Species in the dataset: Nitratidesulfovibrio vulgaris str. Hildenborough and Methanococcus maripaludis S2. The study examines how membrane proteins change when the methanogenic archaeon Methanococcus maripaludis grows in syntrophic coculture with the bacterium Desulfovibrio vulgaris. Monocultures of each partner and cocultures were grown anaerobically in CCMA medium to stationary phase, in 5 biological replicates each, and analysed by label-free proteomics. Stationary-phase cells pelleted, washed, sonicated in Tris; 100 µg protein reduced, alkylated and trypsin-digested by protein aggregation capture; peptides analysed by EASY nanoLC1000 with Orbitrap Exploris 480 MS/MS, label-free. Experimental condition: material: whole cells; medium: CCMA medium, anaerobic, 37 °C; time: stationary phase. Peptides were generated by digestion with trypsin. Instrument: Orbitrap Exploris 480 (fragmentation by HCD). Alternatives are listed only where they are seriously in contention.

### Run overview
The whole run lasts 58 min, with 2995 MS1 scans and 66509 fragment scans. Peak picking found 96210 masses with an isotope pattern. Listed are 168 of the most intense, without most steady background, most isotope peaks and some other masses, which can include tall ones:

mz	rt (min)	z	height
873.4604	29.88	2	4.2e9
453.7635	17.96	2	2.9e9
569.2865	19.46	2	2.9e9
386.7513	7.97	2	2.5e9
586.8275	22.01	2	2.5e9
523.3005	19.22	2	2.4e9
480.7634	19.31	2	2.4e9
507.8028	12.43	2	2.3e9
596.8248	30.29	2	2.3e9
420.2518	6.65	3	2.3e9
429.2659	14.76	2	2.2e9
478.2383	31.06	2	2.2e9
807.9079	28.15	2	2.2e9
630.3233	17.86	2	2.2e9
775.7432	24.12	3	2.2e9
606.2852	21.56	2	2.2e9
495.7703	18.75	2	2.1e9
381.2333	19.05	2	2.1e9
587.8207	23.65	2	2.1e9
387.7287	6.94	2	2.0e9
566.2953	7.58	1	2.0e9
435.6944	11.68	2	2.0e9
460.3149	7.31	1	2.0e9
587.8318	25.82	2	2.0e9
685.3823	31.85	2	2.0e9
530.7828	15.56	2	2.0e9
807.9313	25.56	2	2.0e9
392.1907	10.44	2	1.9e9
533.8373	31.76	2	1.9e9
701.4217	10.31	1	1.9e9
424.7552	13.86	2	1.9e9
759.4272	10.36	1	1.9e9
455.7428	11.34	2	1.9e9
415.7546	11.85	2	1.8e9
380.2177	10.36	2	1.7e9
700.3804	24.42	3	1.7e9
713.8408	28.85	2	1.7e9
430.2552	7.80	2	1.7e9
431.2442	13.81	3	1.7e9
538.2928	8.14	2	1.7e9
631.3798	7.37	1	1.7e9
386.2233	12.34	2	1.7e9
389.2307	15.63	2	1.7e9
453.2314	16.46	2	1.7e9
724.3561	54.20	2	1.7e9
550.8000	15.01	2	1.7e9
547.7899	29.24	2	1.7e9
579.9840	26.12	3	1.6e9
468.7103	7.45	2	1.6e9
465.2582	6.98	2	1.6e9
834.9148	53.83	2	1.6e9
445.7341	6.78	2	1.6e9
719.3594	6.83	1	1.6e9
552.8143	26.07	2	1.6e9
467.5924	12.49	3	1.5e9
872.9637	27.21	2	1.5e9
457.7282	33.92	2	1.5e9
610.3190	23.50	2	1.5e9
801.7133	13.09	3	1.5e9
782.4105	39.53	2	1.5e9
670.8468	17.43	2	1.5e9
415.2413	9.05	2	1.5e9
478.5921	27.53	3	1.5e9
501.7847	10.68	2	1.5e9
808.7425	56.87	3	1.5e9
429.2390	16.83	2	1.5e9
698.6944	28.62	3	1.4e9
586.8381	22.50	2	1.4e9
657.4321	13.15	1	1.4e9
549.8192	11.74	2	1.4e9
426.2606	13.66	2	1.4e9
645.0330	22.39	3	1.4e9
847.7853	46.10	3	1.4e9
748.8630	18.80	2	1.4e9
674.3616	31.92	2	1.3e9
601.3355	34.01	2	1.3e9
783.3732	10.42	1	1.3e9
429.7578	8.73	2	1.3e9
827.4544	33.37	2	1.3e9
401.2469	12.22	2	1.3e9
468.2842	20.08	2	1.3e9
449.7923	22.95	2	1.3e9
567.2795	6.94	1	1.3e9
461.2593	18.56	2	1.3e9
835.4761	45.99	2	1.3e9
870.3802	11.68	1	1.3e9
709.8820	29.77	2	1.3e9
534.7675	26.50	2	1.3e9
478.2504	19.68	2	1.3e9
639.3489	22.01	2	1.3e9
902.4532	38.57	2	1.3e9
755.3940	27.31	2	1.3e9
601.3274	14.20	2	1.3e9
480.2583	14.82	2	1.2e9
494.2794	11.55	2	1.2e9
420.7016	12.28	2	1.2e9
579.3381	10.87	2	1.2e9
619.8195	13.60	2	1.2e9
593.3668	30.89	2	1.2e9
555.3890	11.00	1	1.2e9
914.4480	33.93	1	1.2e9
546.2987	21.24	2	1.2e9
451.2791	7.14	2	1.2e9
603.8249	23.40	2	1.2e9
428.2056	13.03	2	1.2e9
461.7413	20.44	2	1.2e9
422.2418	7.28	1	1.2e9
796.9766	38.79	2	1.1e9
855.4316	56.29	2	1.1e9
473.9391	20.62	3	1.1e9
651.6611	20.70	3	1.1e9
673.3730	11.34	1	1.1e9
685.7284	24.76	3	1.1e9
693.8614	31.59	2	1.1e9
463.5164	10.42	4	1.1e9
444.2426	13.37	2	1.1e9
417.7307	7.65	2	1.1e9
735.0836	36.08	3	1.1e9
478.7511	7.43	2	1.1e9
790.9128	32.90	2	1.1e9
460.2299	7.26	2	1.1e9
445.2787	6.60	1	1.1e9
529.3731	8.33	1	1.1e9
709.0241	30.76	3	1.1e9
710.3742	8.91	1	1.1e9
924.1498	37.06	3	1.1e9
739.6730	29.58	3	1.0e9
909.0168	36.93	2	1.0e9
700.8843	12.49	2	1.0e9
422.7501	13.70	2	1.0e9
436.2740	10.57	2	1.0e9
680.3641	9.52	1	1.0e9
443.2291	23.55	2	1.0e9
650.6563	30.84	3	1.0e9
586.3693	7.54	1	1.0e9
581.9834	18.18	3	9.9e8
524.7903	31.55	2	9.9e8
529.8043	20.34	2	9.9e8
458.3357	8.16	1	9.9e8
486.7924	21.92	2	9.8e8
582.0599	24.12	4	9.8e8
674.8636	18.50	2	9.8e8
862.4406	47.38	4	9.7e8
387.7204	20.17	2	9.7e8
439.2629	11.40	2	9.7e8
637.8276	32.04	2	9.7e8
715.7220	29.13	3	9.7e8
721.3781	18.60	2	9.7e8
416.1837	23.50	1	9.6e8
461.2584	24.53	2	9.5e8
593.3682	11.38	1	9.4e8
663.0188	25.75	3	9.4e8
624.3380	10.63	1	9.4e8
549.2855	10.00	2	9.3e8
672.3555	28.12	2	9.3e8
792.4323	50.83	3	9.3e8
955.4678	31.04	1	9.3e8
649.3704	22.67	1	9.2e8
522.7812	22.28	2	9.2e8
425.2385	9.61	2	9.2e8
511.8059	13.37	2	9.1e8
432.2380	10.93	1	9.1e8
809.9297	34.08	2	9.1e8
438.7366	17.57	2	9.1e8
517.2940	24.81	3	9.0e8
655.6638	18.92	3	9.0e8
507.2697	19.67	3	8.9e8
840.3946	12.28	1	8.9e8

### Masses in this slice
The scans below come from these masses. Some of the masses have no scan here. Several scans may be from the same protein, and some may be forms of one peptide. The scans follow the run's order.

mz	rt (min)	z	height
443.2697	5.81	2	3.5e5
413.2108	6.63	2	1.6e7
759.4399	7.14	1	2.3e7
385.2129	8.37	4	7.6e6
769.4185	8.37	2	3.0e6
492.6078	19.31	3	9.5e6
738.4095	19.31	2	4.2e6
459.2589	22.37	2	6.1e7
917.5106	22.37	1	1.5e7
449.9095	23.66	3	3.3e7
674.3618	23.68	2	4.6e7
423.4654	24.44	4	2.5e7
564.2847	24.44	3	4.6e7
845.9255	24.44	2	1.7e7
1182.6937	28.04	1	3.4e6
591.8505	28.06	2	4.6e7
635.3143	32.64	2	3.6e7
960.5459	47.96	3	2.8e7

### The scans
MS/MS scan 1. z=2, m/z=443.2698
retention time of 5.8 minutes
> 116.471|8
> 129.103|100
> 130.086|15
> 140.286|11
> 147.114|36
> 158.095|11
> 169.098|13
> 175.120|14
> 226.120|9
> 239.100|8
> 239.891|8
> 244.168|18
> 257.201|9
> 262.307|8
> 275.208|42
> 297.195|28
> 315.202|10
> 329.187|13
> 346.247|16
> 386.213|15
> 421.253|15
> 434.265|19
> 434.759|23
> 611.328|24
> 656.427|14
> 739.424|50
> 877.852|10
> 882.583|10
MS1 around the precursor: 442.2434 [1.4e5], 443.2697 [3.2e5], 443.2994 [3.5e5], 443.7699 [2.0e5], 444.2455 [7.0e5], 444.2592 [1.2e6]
Putative IDs:
* TQRPQKK (60%)
* something else (40%)
Interpreted peaks:
129.103: y_1-H2O
739.424: b_6
275.208: y_2
147.114: y_1
611.328: b_5
434.759: parent-NH3++
434.265: parent-H2O++
130.086: y_1-NH3
386.213: b_3
656.427: y_5
226.120: internal PQ

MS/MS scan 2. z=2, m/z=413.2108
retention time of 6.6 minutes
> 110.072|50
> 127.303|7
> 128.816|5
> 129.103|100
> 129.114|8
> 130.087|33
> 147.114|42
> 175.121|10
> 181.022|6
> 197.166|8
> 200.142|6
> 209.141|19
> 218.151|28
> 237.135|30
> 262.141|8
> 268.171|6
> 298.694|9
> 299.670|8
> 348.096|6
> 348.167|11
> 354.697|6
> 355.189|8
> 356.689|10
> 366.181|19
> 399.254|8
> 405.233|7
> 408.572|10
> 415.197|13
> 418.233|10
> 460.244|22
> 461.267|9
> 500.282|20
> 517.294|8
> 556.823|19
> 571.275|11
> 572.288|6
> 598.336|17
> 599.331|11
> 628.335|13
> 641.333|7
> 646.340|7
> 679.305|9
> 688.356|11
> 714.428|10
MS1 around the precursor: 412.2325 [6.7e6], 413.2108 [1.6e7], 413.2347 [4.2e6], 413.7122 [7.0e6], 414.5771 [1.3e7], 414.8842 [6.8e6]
Putative IDs:
* HVEPTDK (99%)
Interpreted peaks:
129.103: y_1-H2O
110.072: H immonium
147.114: y_1
130.087: y_1-NH3
237.135: b_2
460.244: y_4
209.141: a_2
366.181: b_3
348.167: b_3-H2O
571.275: y_5-H2O
688.356: y_6
679.305: b_6
262.141: y_2

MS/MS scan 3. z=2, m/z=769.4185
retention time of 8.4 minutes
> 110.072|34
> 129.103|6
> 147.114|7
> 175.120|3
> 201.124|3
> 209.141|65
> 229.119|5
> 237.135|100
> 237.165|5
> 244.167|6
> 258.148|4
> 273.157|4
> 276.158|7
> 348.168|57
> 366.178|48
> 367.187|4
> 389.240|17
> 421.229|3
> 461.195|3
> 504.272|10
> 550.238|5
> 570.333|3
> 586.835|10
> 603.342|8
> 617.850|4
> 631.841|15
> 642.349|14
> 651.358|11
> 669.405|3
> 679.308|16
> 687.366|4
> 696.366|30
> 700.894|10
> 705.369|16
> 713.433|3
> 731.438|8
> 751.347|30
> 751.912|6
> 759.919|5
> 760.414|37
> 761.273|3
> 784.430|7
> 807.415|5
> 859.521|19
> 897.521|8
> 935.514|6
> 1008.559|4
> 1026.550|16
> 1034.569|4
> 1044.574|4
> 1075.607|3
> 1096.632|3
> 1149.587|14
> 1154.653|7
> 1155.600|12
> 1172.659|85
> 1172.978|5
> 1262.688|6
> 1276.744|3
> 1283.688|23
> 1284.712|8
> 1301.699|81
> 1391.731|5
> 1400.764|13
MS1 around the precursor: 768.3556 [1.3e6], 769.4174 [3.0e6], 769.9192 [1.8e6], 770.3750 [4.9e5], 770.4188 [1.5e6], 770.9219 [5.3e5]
Relative to scan 2, this peptide measures about 712.42 Da heavier. The peaks in common include scan 2's b_2, b_3, b_6 and y_1. Shifted by that mass: scan 2's y_4 to 1172.659 (y_10 here), y_6 to 1400.764 (y_12 here).
Putative IDs:
* HVEPTDKKVDLEK (99%)
Interpreted peaks:
237.135: b_2
1172.659: y_10
1301.699: y_11
209.141: a_2
348.168: b_3-H2O
366.178: b_3
760.414: parent-H2O++
110.072: H immonium
696.366: b_12++
1283.688: y_11-H2O
859.521: y_7
389.240: y_3
679.308: b_6
631.841: b_11++
642.349: y_11-H2O++
1149.587: b_10
1400.764: y_12
651.358: y_11++
586.835: y_10++
700.894: y_12++
504.272: y_4
731.438: y_6
603.342: y_5
147.114: y_1
276.158: y_2
1154.653: y_10-H2O
1262.688: b_11
935.514: b_8
129.103: y_1-H2O
807.415: b_7
229.119: internal VE
1391.731: b_12
687.366: b_12-H2O++
1034.569: b_9
258.148: y_2-H2O
1075.607: y_9
713.433: y_6-H2O
201.124: internal VE-CO

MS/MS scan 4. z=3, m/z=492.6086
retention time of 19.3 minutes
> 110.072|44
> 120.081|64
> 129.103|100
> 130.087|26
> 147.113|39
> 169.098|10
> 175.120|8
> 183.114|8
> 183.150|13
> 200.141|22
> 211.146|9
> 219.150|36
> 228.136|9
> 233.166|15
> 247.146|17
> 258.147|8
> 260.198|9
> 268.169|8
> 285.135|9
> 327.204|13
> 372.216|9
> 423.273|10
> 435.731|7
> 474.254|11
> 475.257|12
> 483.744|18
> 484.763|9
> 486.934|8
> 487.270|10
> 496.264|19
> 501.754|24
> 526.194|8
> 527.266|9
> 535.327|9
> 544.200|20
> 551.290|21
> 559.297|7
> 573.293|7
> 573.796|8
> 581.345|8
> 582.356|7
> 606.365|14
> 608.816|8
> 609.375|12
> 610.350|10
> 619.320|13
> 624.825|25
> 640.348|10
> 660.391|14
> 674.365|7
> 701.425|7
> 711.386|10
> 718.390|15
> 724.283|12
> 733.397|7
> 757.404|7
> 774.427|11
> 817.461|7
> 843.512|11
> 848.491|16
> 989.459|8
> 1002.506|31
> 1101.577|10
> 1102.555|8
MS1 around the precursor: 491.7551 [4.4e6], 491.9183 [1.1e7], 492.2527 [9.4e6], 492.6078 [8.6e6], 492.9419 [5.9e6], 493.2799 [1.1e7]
Putative IDs:
* KVFVGSDHAGFALK (99%)
Interpreted peaks:
129.103: y_1-H2O
120.081: F immonium
110.072: H immonium
147.113: y_1
1002.506: y_10
130.087: y_1-NH3
624.825: y_12++
501.754: y_10++
551.290: y_11++
606.365: y_6
1101.577: y_11
487.270: parent-NH3+++ isotope
535.327: y_5
260.198: y_2
211.146: b_2-NH3
372.216: y_7++
573.796: b_11++ isotope
268.169: y_5++
486.934: parent-NH3+++
608.816: b_12++
573.293: b_11++
733.397: b_7
674.365: y_13++
435.731: b_8++

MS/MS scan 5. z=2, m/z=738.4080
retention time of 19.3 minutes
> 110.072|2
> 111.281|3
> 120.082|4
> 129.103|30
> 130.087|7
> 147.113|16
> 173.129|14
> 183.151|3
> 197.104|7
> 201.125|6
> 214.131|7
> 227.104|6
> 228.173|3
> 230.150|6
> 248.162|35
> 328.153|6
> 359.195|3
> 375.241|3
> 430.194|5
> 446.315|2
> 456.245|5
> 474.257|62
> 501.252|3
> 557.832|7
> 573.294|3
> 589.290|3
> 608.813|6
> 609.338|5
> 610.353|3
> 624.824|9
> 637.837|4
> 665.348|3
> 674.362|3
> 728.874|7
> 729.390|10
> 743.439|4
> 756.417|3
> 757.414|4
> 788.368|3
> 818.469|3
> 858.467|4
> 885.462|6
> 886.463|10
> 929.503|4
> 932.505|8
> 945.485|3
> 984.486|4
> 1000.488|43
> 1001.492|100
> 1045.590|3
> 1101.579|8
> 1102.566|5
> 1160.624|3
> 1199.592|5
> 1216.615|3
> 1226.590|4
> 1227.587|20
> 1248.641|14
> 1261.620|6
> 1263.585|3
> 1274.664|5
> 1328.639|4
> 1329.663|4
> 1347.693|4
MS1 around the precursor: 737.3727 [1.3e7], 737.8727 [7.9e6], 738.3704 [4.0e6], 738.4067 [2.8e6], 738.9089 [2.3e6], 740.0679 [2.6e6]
The same neutral mass as scan 4, in a different charge state and at about the same time. The peaks in common include scan 4's b_11++, b_12++, y_1, y_11, y_12++ and y_13++.
Putative IDs:
* KVFVGSDHAGFALK (99%)
Interpreted peaks:
129.103: y_1-H2O
147.113: y_1
1248.641: y_12
624.824: y_12++
1101.579: y_11
130.087: y_1-NH3
608.813: b_12++
1199.592: b_12-NH3
120.082: F immonium
984.486: y_10-H2O
674.362: y_13++
375.241: b_3
665.348: b_13++
945.485: y_9
228.173: b_2
1216.615: b_12
573.294: b_11++
110.072: H immonium
Further peaks fit a co-eluting peptide: GRPANIFEDPETK/2 at m/z 737.37, with b_2 214.131, y_2 248.162, y_4 474.257, b_7 756.417, b_8 885.462, b_9 1000.488, b_11 1226.590

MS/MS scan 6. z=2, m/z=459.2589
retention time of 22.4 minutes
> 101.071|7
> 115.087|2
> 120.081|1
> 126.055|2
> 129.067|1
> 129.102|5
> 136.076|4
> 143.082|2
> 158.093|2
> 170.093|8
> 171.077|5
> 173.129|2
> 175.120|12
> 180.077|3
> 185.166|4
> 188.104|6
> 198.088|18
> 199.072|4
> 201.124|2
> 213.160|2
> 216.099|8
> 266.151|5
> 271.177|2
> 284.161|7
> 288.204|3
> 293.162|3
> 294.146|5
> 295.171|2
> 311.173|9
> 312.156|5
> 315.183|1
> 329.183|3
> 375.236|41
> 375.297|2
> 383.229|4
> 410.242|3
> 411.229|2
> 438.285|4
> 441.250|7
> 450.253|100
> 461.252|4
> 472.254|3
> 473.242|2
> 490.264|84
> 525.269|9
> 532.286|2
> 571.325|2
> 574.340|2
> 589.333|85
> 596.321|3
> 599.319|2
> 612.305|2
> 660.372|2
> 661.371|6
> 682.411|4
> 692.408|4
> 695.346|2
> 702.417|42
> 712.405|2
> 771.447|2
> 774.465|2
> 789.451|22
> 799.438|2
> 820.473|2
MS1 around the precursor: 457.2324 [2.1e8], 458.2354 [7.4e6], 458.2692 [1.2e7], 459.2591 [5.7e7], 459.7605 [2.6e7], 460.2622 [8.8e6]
Putative IDs:
* QSIVDSLR (99%)
Interpreted peaks:
450.253: parent-H2O++
589.333: y_5
490.264: y_4
702.417: y_6
375.236: y_3
789.451: y_7
198.088: b_2-H2O
175.120: y_1
525.269: b_5-H2O
311.173: b_3-H2O
216.099: b_2
101.071: a_1
188.104: a_2
312.156: b_3-NH3
185.166: internal IV-CO
199.072: b_2-NH3
472.254: y_4-H2O
329.183: b_3
288.204: y_2
410.242: b_4-H2O
271.177: y_2-NH3
473.242: y_4-NH3
612.305: b_6-H2O
173.129: internal SI-CO
411.229: b_4-NH3
771.447: y_7-H2O
213.160: internal IV
201.124: internal SI
158.093: y_1-NH3
571.325: y_5-H2O
295.171: y_5++
Further peaks fit a co-eluting peptide: RAPLPFYAGGTAR/3 at m/z 459.59, with b_4 438.285, y_5 461.252, y_6 532.286, b_6 682.411, y_7 695.346

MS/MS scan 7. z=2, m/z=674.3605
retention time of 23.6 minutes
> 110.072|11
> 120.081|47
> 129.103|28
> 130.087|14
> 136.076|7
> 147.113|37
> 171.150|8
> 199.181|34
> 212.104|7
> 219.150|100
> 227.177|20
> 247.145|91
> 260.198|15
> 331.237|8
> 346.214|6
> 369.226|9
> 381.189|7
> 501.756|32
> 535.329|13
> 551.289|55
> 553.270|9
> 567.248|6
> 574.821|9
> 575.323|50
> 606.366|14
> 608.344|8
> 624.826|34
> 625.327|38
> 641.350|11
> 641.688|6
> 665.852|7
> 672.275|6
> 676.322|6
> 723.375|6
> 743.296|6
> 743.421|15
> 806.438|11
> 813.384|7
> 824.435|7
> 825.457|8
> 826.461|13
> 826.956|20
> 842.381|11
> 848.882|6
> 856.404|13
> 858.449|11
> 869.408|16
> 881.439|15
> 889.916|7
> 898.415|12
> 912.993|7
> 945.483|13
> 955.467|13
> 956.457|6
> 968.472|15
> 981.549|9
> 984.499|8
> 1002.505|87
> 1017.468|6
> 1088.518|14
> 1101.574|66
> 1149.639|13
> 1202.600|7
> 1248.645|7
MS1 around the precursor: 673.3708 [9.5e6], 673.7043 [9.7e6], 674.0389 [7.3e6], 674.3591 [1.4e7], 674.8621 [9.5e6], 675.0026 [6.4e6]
Relative to scan 5, this peptide measures about 128.10 Da lighter. Recurring here: that scan's y_1, y_9, y_11, y_12 and y_12++. Moved by the same mass: that scan's b_3 to 247.145 (b_2 here), b_12 to 1088.518 (b_11 here).
Putative IDs:
* VFVGSDHAGFALK (99%)
Interpreted peaks:
219.150: a_2
247.145: b_2
1002.505: y_10
1101.574: y_11
551.289: y_11++
120.081: F immonium
625.327: y_12++ isotope
147.113: y_1
624.826: y_12++
501.756: y_10++
129.103: y_1-H2O
743.421: y_7
260.198: y_2
130.087: y_1-NH3
606.366: y_6
1088.518: b_11
535.329: y_5
945.483: y_9
858.449: y_8
110.072: H immonium
984.499: y_10-H2O
331.237: y_3
813.384: b_8
665.852: parent-NH3++
1248.645: y_12
346.214: b_3

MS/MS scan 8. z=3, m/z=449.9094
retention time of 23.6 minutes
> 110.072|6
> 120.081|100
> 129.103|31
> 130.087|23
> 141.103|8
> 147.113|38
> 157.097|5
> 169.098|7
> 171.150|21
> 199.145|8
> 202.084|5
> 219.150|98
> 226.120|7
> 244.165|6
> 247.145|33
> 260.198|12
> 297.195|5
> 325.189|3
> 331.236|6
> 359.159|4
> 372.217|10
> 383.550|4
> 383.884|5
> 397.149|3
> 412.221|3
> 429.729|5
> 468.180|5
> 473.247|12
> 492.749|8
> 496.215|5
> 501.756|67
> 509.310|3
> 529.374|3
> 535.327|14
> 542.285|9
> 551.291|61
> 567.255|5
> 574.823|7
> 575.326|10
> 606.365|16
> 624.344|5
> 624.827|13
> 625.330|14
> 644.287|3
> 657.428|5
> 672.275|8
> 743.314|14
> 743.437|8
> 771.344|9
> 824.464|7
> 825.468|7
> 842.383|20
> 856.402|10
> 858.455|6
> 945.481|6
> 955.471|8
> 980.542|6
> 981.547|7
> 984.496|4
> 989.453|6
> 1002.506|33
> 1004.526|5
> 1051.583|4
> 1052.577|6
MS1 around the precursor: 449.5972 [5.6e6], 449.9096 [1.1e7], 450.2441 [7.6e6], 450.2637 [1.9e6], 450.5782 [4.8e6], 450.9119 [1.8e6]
The same neutral mass as scan 7, in a different charge state and at about the same time. Recurring here: that scan's y_5, y_6, y_8, y_9, y_10, y_10++, y_11++ and y_12++.
Putative IDs:
* VFVGSDHAGFALK (99%)
Interpreted peaks:
120.081: F immonium
219.150: a_2
501.756: y_10++
551.291: y_11++
147.113: y_1
247.145: b_2
1002.506: y_10
129.103: y_1-H2O
130.087: y_1-NH3
606.365: y_6
535.327: y_5
625.330: y_12++ isotope
624.827: y_12++
260.198: y_2
473.247: y_9++
372.217: y_7++
542.285: y_11-H2O++
492.749: y_10-H2O++
110.072: H immonium
331.236: y_3
858.455: y_8
945.481: y_9
429.729: y_8++
157.097: internal VG
984.496: y_10-H2O
359.159: internal VGSD
397.149: internal GSDH

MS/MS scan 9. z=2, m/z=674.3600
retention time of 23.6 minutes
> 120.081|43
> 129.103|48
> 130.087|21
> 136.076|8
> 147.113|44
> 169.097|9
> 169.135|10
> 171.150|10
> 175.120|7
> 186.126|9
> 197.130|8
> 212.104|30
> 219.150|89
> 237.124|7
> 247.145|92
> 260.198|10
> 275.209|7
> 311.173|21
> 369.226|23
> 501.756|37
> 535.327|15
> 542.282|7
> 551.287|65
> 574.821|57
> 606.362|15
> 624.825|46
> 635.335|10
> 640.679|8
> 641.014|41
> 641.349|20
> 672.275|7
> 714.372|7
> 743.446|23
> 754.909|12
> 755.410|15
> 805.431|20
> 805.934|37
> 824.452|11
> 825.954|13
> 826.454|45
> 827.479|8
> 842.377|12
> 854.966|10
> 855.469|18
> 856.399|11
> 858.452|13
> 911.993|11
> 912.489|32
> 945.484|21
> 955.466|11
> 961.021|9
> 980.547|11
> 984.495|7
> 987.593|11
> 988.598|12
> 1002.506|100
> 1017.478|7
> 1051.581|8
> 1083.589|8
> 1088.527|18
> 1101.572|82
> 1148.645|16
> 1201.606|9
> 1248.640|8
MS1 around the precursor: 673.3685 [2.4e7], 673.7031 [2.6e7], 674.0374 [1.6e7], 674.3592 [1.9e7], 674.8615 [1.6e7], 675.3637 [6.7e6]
Same neutral mass as scan 8, in a different charge state and at about the same time. The peaks in common include that scan's y_5, y_6, y_8, y_9, y_10, y_10++, y_11++ and y_12++.
Putative IDs:
* VFVGSDHAGFALK (99%)
Interpreted peaks:
1002.506: y_10
247.145: b_2
219.150: a_2
1101.572: y_11
551.287: y_11++
129.103: y_1-H2O
624.825: y_12++
147.113: y_1
120.081: F immonium
501.756: y_10++
130.087: y_1-NH3
945.484: y_9
1088.527: b_11
606.362: y_6
535.327: y_5
858.452: y_8
260.198: y_2
1201.606: b_12
1248.640: y_12
984.495: y_10-H2O
542.282: y_11-H2O++
1017.478: b_10

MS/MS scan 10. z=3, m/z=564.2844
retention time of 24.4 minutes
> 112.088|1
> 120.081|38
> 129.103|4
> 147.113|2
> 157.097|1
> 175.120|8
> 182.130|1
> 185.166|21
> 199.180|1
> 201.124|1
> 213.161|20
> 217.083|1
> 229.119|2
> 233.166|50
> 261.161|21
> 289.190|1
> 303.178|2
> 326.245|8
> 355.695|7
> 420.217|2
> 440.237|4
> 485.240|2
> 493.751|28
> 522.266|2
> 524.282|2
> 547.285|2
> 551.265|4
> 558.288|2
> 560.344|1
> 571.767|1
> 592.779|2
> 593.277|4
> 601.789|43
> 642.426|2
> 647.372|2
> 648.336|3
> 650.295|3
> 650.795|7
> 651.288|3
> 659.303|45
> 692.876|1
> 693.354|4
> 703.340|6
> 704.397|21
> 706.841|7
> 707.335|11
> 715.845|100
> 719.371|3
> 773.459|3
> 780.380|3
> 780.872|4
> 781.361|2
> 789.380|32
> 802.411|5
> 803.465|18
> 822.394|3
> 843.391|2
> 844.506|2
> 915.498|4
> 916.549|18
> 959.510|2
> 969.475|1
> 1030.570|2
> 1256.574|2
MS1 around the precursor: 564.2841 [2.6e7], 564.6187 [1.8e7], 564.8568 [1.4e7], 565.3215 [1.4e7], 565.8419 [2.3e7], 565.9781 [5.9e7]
Putative IDs:
* LFLDTDFEGGRHQR (99%)
Interpreted peaks:
715.845: y_12++
233.166: a_2
659.303: y_11++
601.789: y_10++
120.081: F immonium
789.380: y_13++
493.751: y_8++
261.161: b_2
707.335: y_12-NH3++
175.120: y_1
650.795: y_11-NH3++
355.695: y_6++
706.841: y_12-H2O++
551.265: y_9++
440.237: y_3
780.872: y_13-NH3++
693.354: y_6-NH3
593.277: y_10-NH3++
650.295: y_11-H2O++
780.380: y_13-H2O++
822.394: y_7-NH3
229.119: internal LD
485.240: y_8-NH3++
592.779: y_10-H2O++
420.217: y_7++
303.178: y_2
201.124: internal LD-CO
217.083: internal DT
969.475: y_8-NH3
112.088: R-NH3 immonium

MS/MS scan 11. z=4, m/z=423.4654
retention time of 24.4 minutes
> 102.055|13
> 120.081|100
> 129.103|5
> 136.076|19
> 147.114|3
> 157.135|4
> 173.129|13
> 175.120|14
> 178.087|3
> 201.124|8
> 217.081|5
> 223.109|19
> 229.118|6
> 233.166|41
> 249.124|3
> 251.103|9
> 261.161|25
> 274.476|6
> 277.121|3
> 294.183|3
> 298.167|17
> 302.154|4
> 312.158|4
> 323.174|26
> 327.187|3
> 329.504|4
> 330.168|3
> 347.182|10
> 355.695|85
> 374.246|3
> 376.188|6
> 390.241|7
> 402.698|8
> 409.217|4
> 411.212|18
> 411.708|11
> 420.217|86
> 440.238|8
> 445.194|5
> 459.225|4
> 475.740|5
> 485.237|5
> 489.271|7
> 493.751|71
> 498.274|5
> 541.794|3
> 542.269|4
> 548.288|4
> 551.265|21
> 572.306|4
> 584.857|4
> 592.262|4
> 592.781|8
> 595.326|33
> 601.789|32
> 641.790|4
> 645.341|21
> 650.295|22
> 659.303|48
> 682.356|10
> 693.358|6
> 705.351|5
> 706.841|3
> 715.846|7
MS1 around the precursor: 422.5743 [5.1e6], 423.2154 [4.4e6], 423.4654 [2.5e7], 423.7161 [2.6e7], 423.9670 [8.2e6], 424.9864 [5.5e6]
Same neutral mass as scan 10, at another charge and at about the same time. Shared peaks include that scan's y_3, y_6++, y_7++, y_8++, y_9++, y_10++, y_11++ and y_12++.
Putative IDs:
* LFLDTDFEGGRHQR (99%)
Interpreted peaks:
120.081: F immonium
420.217: y_7++
355.695: y_6++
493.751: y_8++
659.303: y_11++
233.166: a_2
601.789: y_10++
261.161: b_2
650.295: y_11-H2O++
551.265: y_9++
411.212: y_7-H2O++
175.120: y_1
102.055: E immonium
411.708: y_7-NH3++
347.182: y_6-NH3++
592.781: y_10-H2O++
201.124: internal LD-CO
440.238: y_3
715.846: y_12++
489.271: b_4
229.118: internal LD
376.188: internal FLD
693.358: y_6-NH3
485.237: y_8-NH3++
217.081: internal DT
445.194: internal LDTD
705.351: b_6
329.504: y_8+++
312.158: internal LDT-H2O
572.306: b_5-H2O
327.187: y_5++
249.124: internal FE-CO
330.168: internal LDT
374.246: b_3
706.841: y_12-H2O++
277.121: internal FE

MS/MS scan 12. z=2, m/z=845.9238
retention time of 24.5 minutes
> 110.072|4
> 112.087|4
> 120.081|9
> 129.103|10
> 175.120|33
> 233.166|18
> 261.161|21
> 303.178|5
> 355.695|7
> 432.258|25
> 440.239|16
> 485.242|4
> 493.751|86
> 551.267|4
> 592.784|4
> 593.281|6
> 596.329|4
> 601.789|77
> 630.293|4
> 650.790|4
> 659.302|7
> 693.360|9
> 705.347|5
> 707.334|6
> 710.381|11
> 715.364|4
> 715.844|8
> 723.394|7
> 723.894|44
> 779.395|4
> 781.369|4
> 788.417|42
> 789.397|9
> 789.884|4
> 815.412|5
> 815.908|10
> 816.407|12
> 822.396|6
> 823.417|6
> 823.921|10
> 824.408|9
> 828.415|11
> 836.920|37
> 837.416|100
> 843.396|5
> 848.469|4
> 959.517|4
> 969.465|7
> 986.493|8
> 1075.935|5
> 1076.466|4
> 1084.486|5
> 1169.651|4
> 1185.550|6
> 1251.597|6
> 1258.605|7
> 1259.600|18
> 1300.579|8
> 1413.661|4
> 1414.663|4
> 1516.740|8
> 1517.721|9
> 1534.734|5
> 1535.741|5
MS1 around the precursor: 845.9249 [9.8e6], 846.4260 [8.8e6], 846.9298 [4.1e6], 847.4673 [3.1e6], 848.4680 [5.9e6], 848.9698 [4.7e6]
The same neutral mass as scan 11, in a different charge state and at about the same time. Shared peaks include scan 11's b_6, y_1, y_3, y_8++, y_9++, y_10++, y_11++ and y_12++.
Putative IDs:
* LFLDTDFEGGRHQR (99%)
Interpreted peaks:
837.416: parent-NH3++
493.751: y_8++
601.789: y_10++
836.920: parent-H2O++
175.120: y_1
261.161: b_2
233.166: a_2
440.239: y_3
710.381: y_6
693.360: y_6-NH3
120.081: F immonium
1300.579: y_11-NH3
715.844: y_12++
986.493: y_8
969.465: y_8-NH3
659.302: y_11++
1185.550: y_10-NH3
822.396: y_7-NH3
707.334: y_12-NH3++
1251.597: b_11
593.281: y_10-NH3++
1084.486: y_9-NH3
705.347: b_6
303.178: y_2
650.790: y_11-NH3++
1414.663: y_12-NH3 isotope
1413.661: y_12-NH3
485.242: y_8-NH3++
110.072: H immonium
112.087: R-NH3 immonium
592.784: y_10-H2O++
551.267: y_9++

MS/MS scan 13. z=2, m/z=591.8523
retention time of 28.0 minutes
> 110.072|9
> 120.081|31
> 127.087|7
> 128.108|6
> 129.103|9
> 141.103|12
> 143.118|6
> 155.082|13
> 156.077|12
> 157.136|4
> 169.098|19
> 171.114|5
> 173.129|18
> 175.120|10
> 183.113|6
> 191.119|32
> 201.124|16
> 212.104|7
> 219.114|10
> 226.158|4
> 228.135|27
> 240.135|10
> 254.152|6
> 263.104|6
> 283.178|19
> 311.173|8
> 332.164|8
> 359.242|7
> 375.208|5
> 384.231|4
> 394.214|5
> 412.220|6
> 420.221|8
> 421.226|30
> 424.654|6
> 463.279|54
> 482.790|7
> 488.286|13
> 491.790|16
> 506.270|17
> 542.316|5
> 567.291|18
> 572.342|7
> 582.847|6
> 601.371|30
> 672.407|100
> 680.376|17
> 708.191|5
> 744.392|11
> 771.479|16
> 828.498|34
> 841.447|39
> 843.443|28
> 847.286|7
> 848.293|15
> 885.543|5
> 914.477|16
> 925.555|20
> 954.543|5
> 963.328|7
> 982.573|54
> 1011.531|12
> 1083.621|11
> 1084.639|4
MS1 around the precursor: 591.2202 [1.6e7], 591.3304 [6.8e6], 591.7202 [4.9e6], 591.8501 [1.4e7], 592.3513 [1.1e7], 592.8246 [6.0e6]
Putative IDs:
* VTGPGVALELAR (99%)
Interpreted peaks:
672.407: y_6
463.279: y_9++
982.573: y_10
828.498: y_8
601.371: y_5
228.135: internal GVA
925.555: y_9
173.129: a_2
771.479: y_7
201.124: b_2
491.790: y_10++
488.286: y_4
155.082: internal GP
1083.621: y_11
240.135: b_3-H2O
175.120: y_1
311.173: internal GPGV
359.242: y_3
127.087: internal GP-CO
212.104: internal GPG
482.790: y_10-H2O++
412.220: b_5
183.113: b_2-H2O
254.152: internal PGV
143.118: internal VA-CO
582.847: parent-H2O++
171.114: internal VA
394.214: b_5-H2O
542.316: y_11++

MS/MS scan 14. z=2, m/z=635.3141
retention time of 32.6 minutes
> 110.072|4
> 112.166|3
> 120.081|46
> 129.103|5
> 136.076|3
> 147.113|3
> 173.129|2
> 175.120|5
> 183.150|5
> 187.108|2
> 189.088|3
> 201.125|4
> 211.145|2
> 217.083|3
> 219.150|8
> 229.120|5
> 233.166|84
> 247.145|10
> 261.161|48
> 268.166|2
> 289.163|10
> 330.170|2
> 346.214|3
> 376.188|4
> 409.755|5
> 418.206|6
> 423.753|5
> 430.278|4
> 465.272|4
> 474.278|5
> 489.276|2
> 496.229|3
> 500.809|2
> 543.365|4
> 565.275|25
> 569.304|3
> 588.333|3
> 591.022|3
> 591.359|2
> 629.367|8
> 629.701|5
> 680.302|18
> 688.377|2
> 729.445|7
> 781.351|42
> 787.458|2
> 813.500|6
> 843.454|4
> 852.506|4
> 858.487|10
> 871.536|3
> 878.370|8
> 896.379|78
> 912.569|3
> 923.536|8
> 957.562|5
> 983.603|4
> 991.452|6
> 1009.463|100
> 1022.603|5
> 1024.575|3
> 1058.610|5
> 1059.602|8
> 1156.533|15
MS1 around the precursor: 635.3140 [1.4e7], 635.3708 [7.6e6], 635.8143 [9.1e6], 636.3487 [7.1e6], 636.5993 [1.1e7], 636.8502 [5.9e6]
Compared with scan 11, the neutral mass is about 421.22 Da lighter. The peaks in common include scan 11's b_2, b_4 and y_1.
Putative IDs:
* LFLDTDFEGGR (99%)
Interpreted peaks:
1009.463: y_9
233.166: a_2
896.379: y_8
261.161: b_2
120.081: F immonium
781.351: y_7
565.275: y_5
680.302: y_6
1156.533: y_10
289.163: y_3
878.370: y_8-H2O
991.452: y_9-H2O
418.206: y_4
175.120: y_1
229.120: internal LD
376.188: internal FLD
201.125: internal LD-CO
217.083: internal DT
189.088: internal DT-CO
496.229: y_9-H2O++
489.276: b_4
330.170: internal LDT
Further peaks fit a co-eluting peptide: DKRPVLHTVEWLAALR/3 at m/z 635.37, with y_4 430.278, y_5 543.365, y_6 729.445, y_7 858.487, y_8 957.562, y_9 1058.610

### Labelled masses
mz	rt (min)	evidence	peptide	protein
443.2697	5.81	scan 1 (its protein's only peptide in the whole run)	TQRPQKK (uncertain)	thiI, if the peptide is right (rests on one peptide)
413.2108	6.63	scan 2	HVEPTDK	rpl14e
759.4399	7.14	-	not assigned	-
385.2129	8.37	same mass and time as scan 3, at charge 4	HVEPTDKKVDLEK	rpl14e
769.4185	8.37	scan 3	HVEPTDKKVDLEK	rpl14e
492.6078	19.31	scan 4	KVFVGSDHAGFALK	Ribose 5-phosphate isomerase, putative (Q72BQ4)
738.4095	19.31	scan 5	KVFVGSDHAGFALK	Ribose 5-phosphate isomerase, putative (Q72BQ4)
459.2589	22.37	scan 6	QSIVDSLR	Ribose 5-phosphate isomerase, putative (Q72BQ4)
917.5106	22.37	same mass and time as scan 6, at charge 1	QSIVDSLR	Ribose 5-phosphate isomerase, putative (Q72BQ4)
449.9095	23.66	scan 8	VFVGSDHAGFALK	Ribose 5-phosphate isomerase, putative (Q72BQ4)
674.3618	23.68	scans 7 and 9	VFVGSDHAGFALK	Ribose 5-phosphate isomerase, putative (Q72BQ4)
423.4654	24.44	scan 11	LFLDTDFEGGRHQR	Ribose 5-phosphate isomerase, putative (Q72BQ4)
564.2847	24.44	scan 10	LFLDTDFEGGRHQR	Ribose 5-phosphate isomerase, putative (Q72BQ4)
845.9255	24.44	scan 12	LFLDTDFEGGRHQR	Ribose 5-phosphate isomerase, putative (Q72BQ4)
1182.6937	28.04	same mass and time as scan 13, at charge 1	VTGPGVALELAR	Ribose 5-phosphate isomerase, putative (Q72BQ4)
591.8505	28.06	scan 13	VTGPGVALELAR	Ribose 5-phosphate isomerase, putative (Q72BQ4)
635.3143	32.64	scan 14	LFLDTDFEGGR	Ribose 5-phosphate isomerase, putative (Q72BQ4)
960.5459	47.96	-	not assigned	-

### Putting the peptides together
- Scans 2 and 3: 2 peptides of Large ribosomal subunit protein eL14 (rpl14e, Q6LZK2, Methanococcus maripaludis). These scans cover residues 48-60 of its 77 residues.
- Scans 4, 5, 6, 7, 8, 9, 10, 11, 12, 13 and 14: 6 peptides of Ribose 5-phosphate isomerase, putative (DVU_1580, Q72BQ4, Nitratidesulfovibrio vulgaris). These scans cover residues 4-25 and 111-136 of its 147 residues.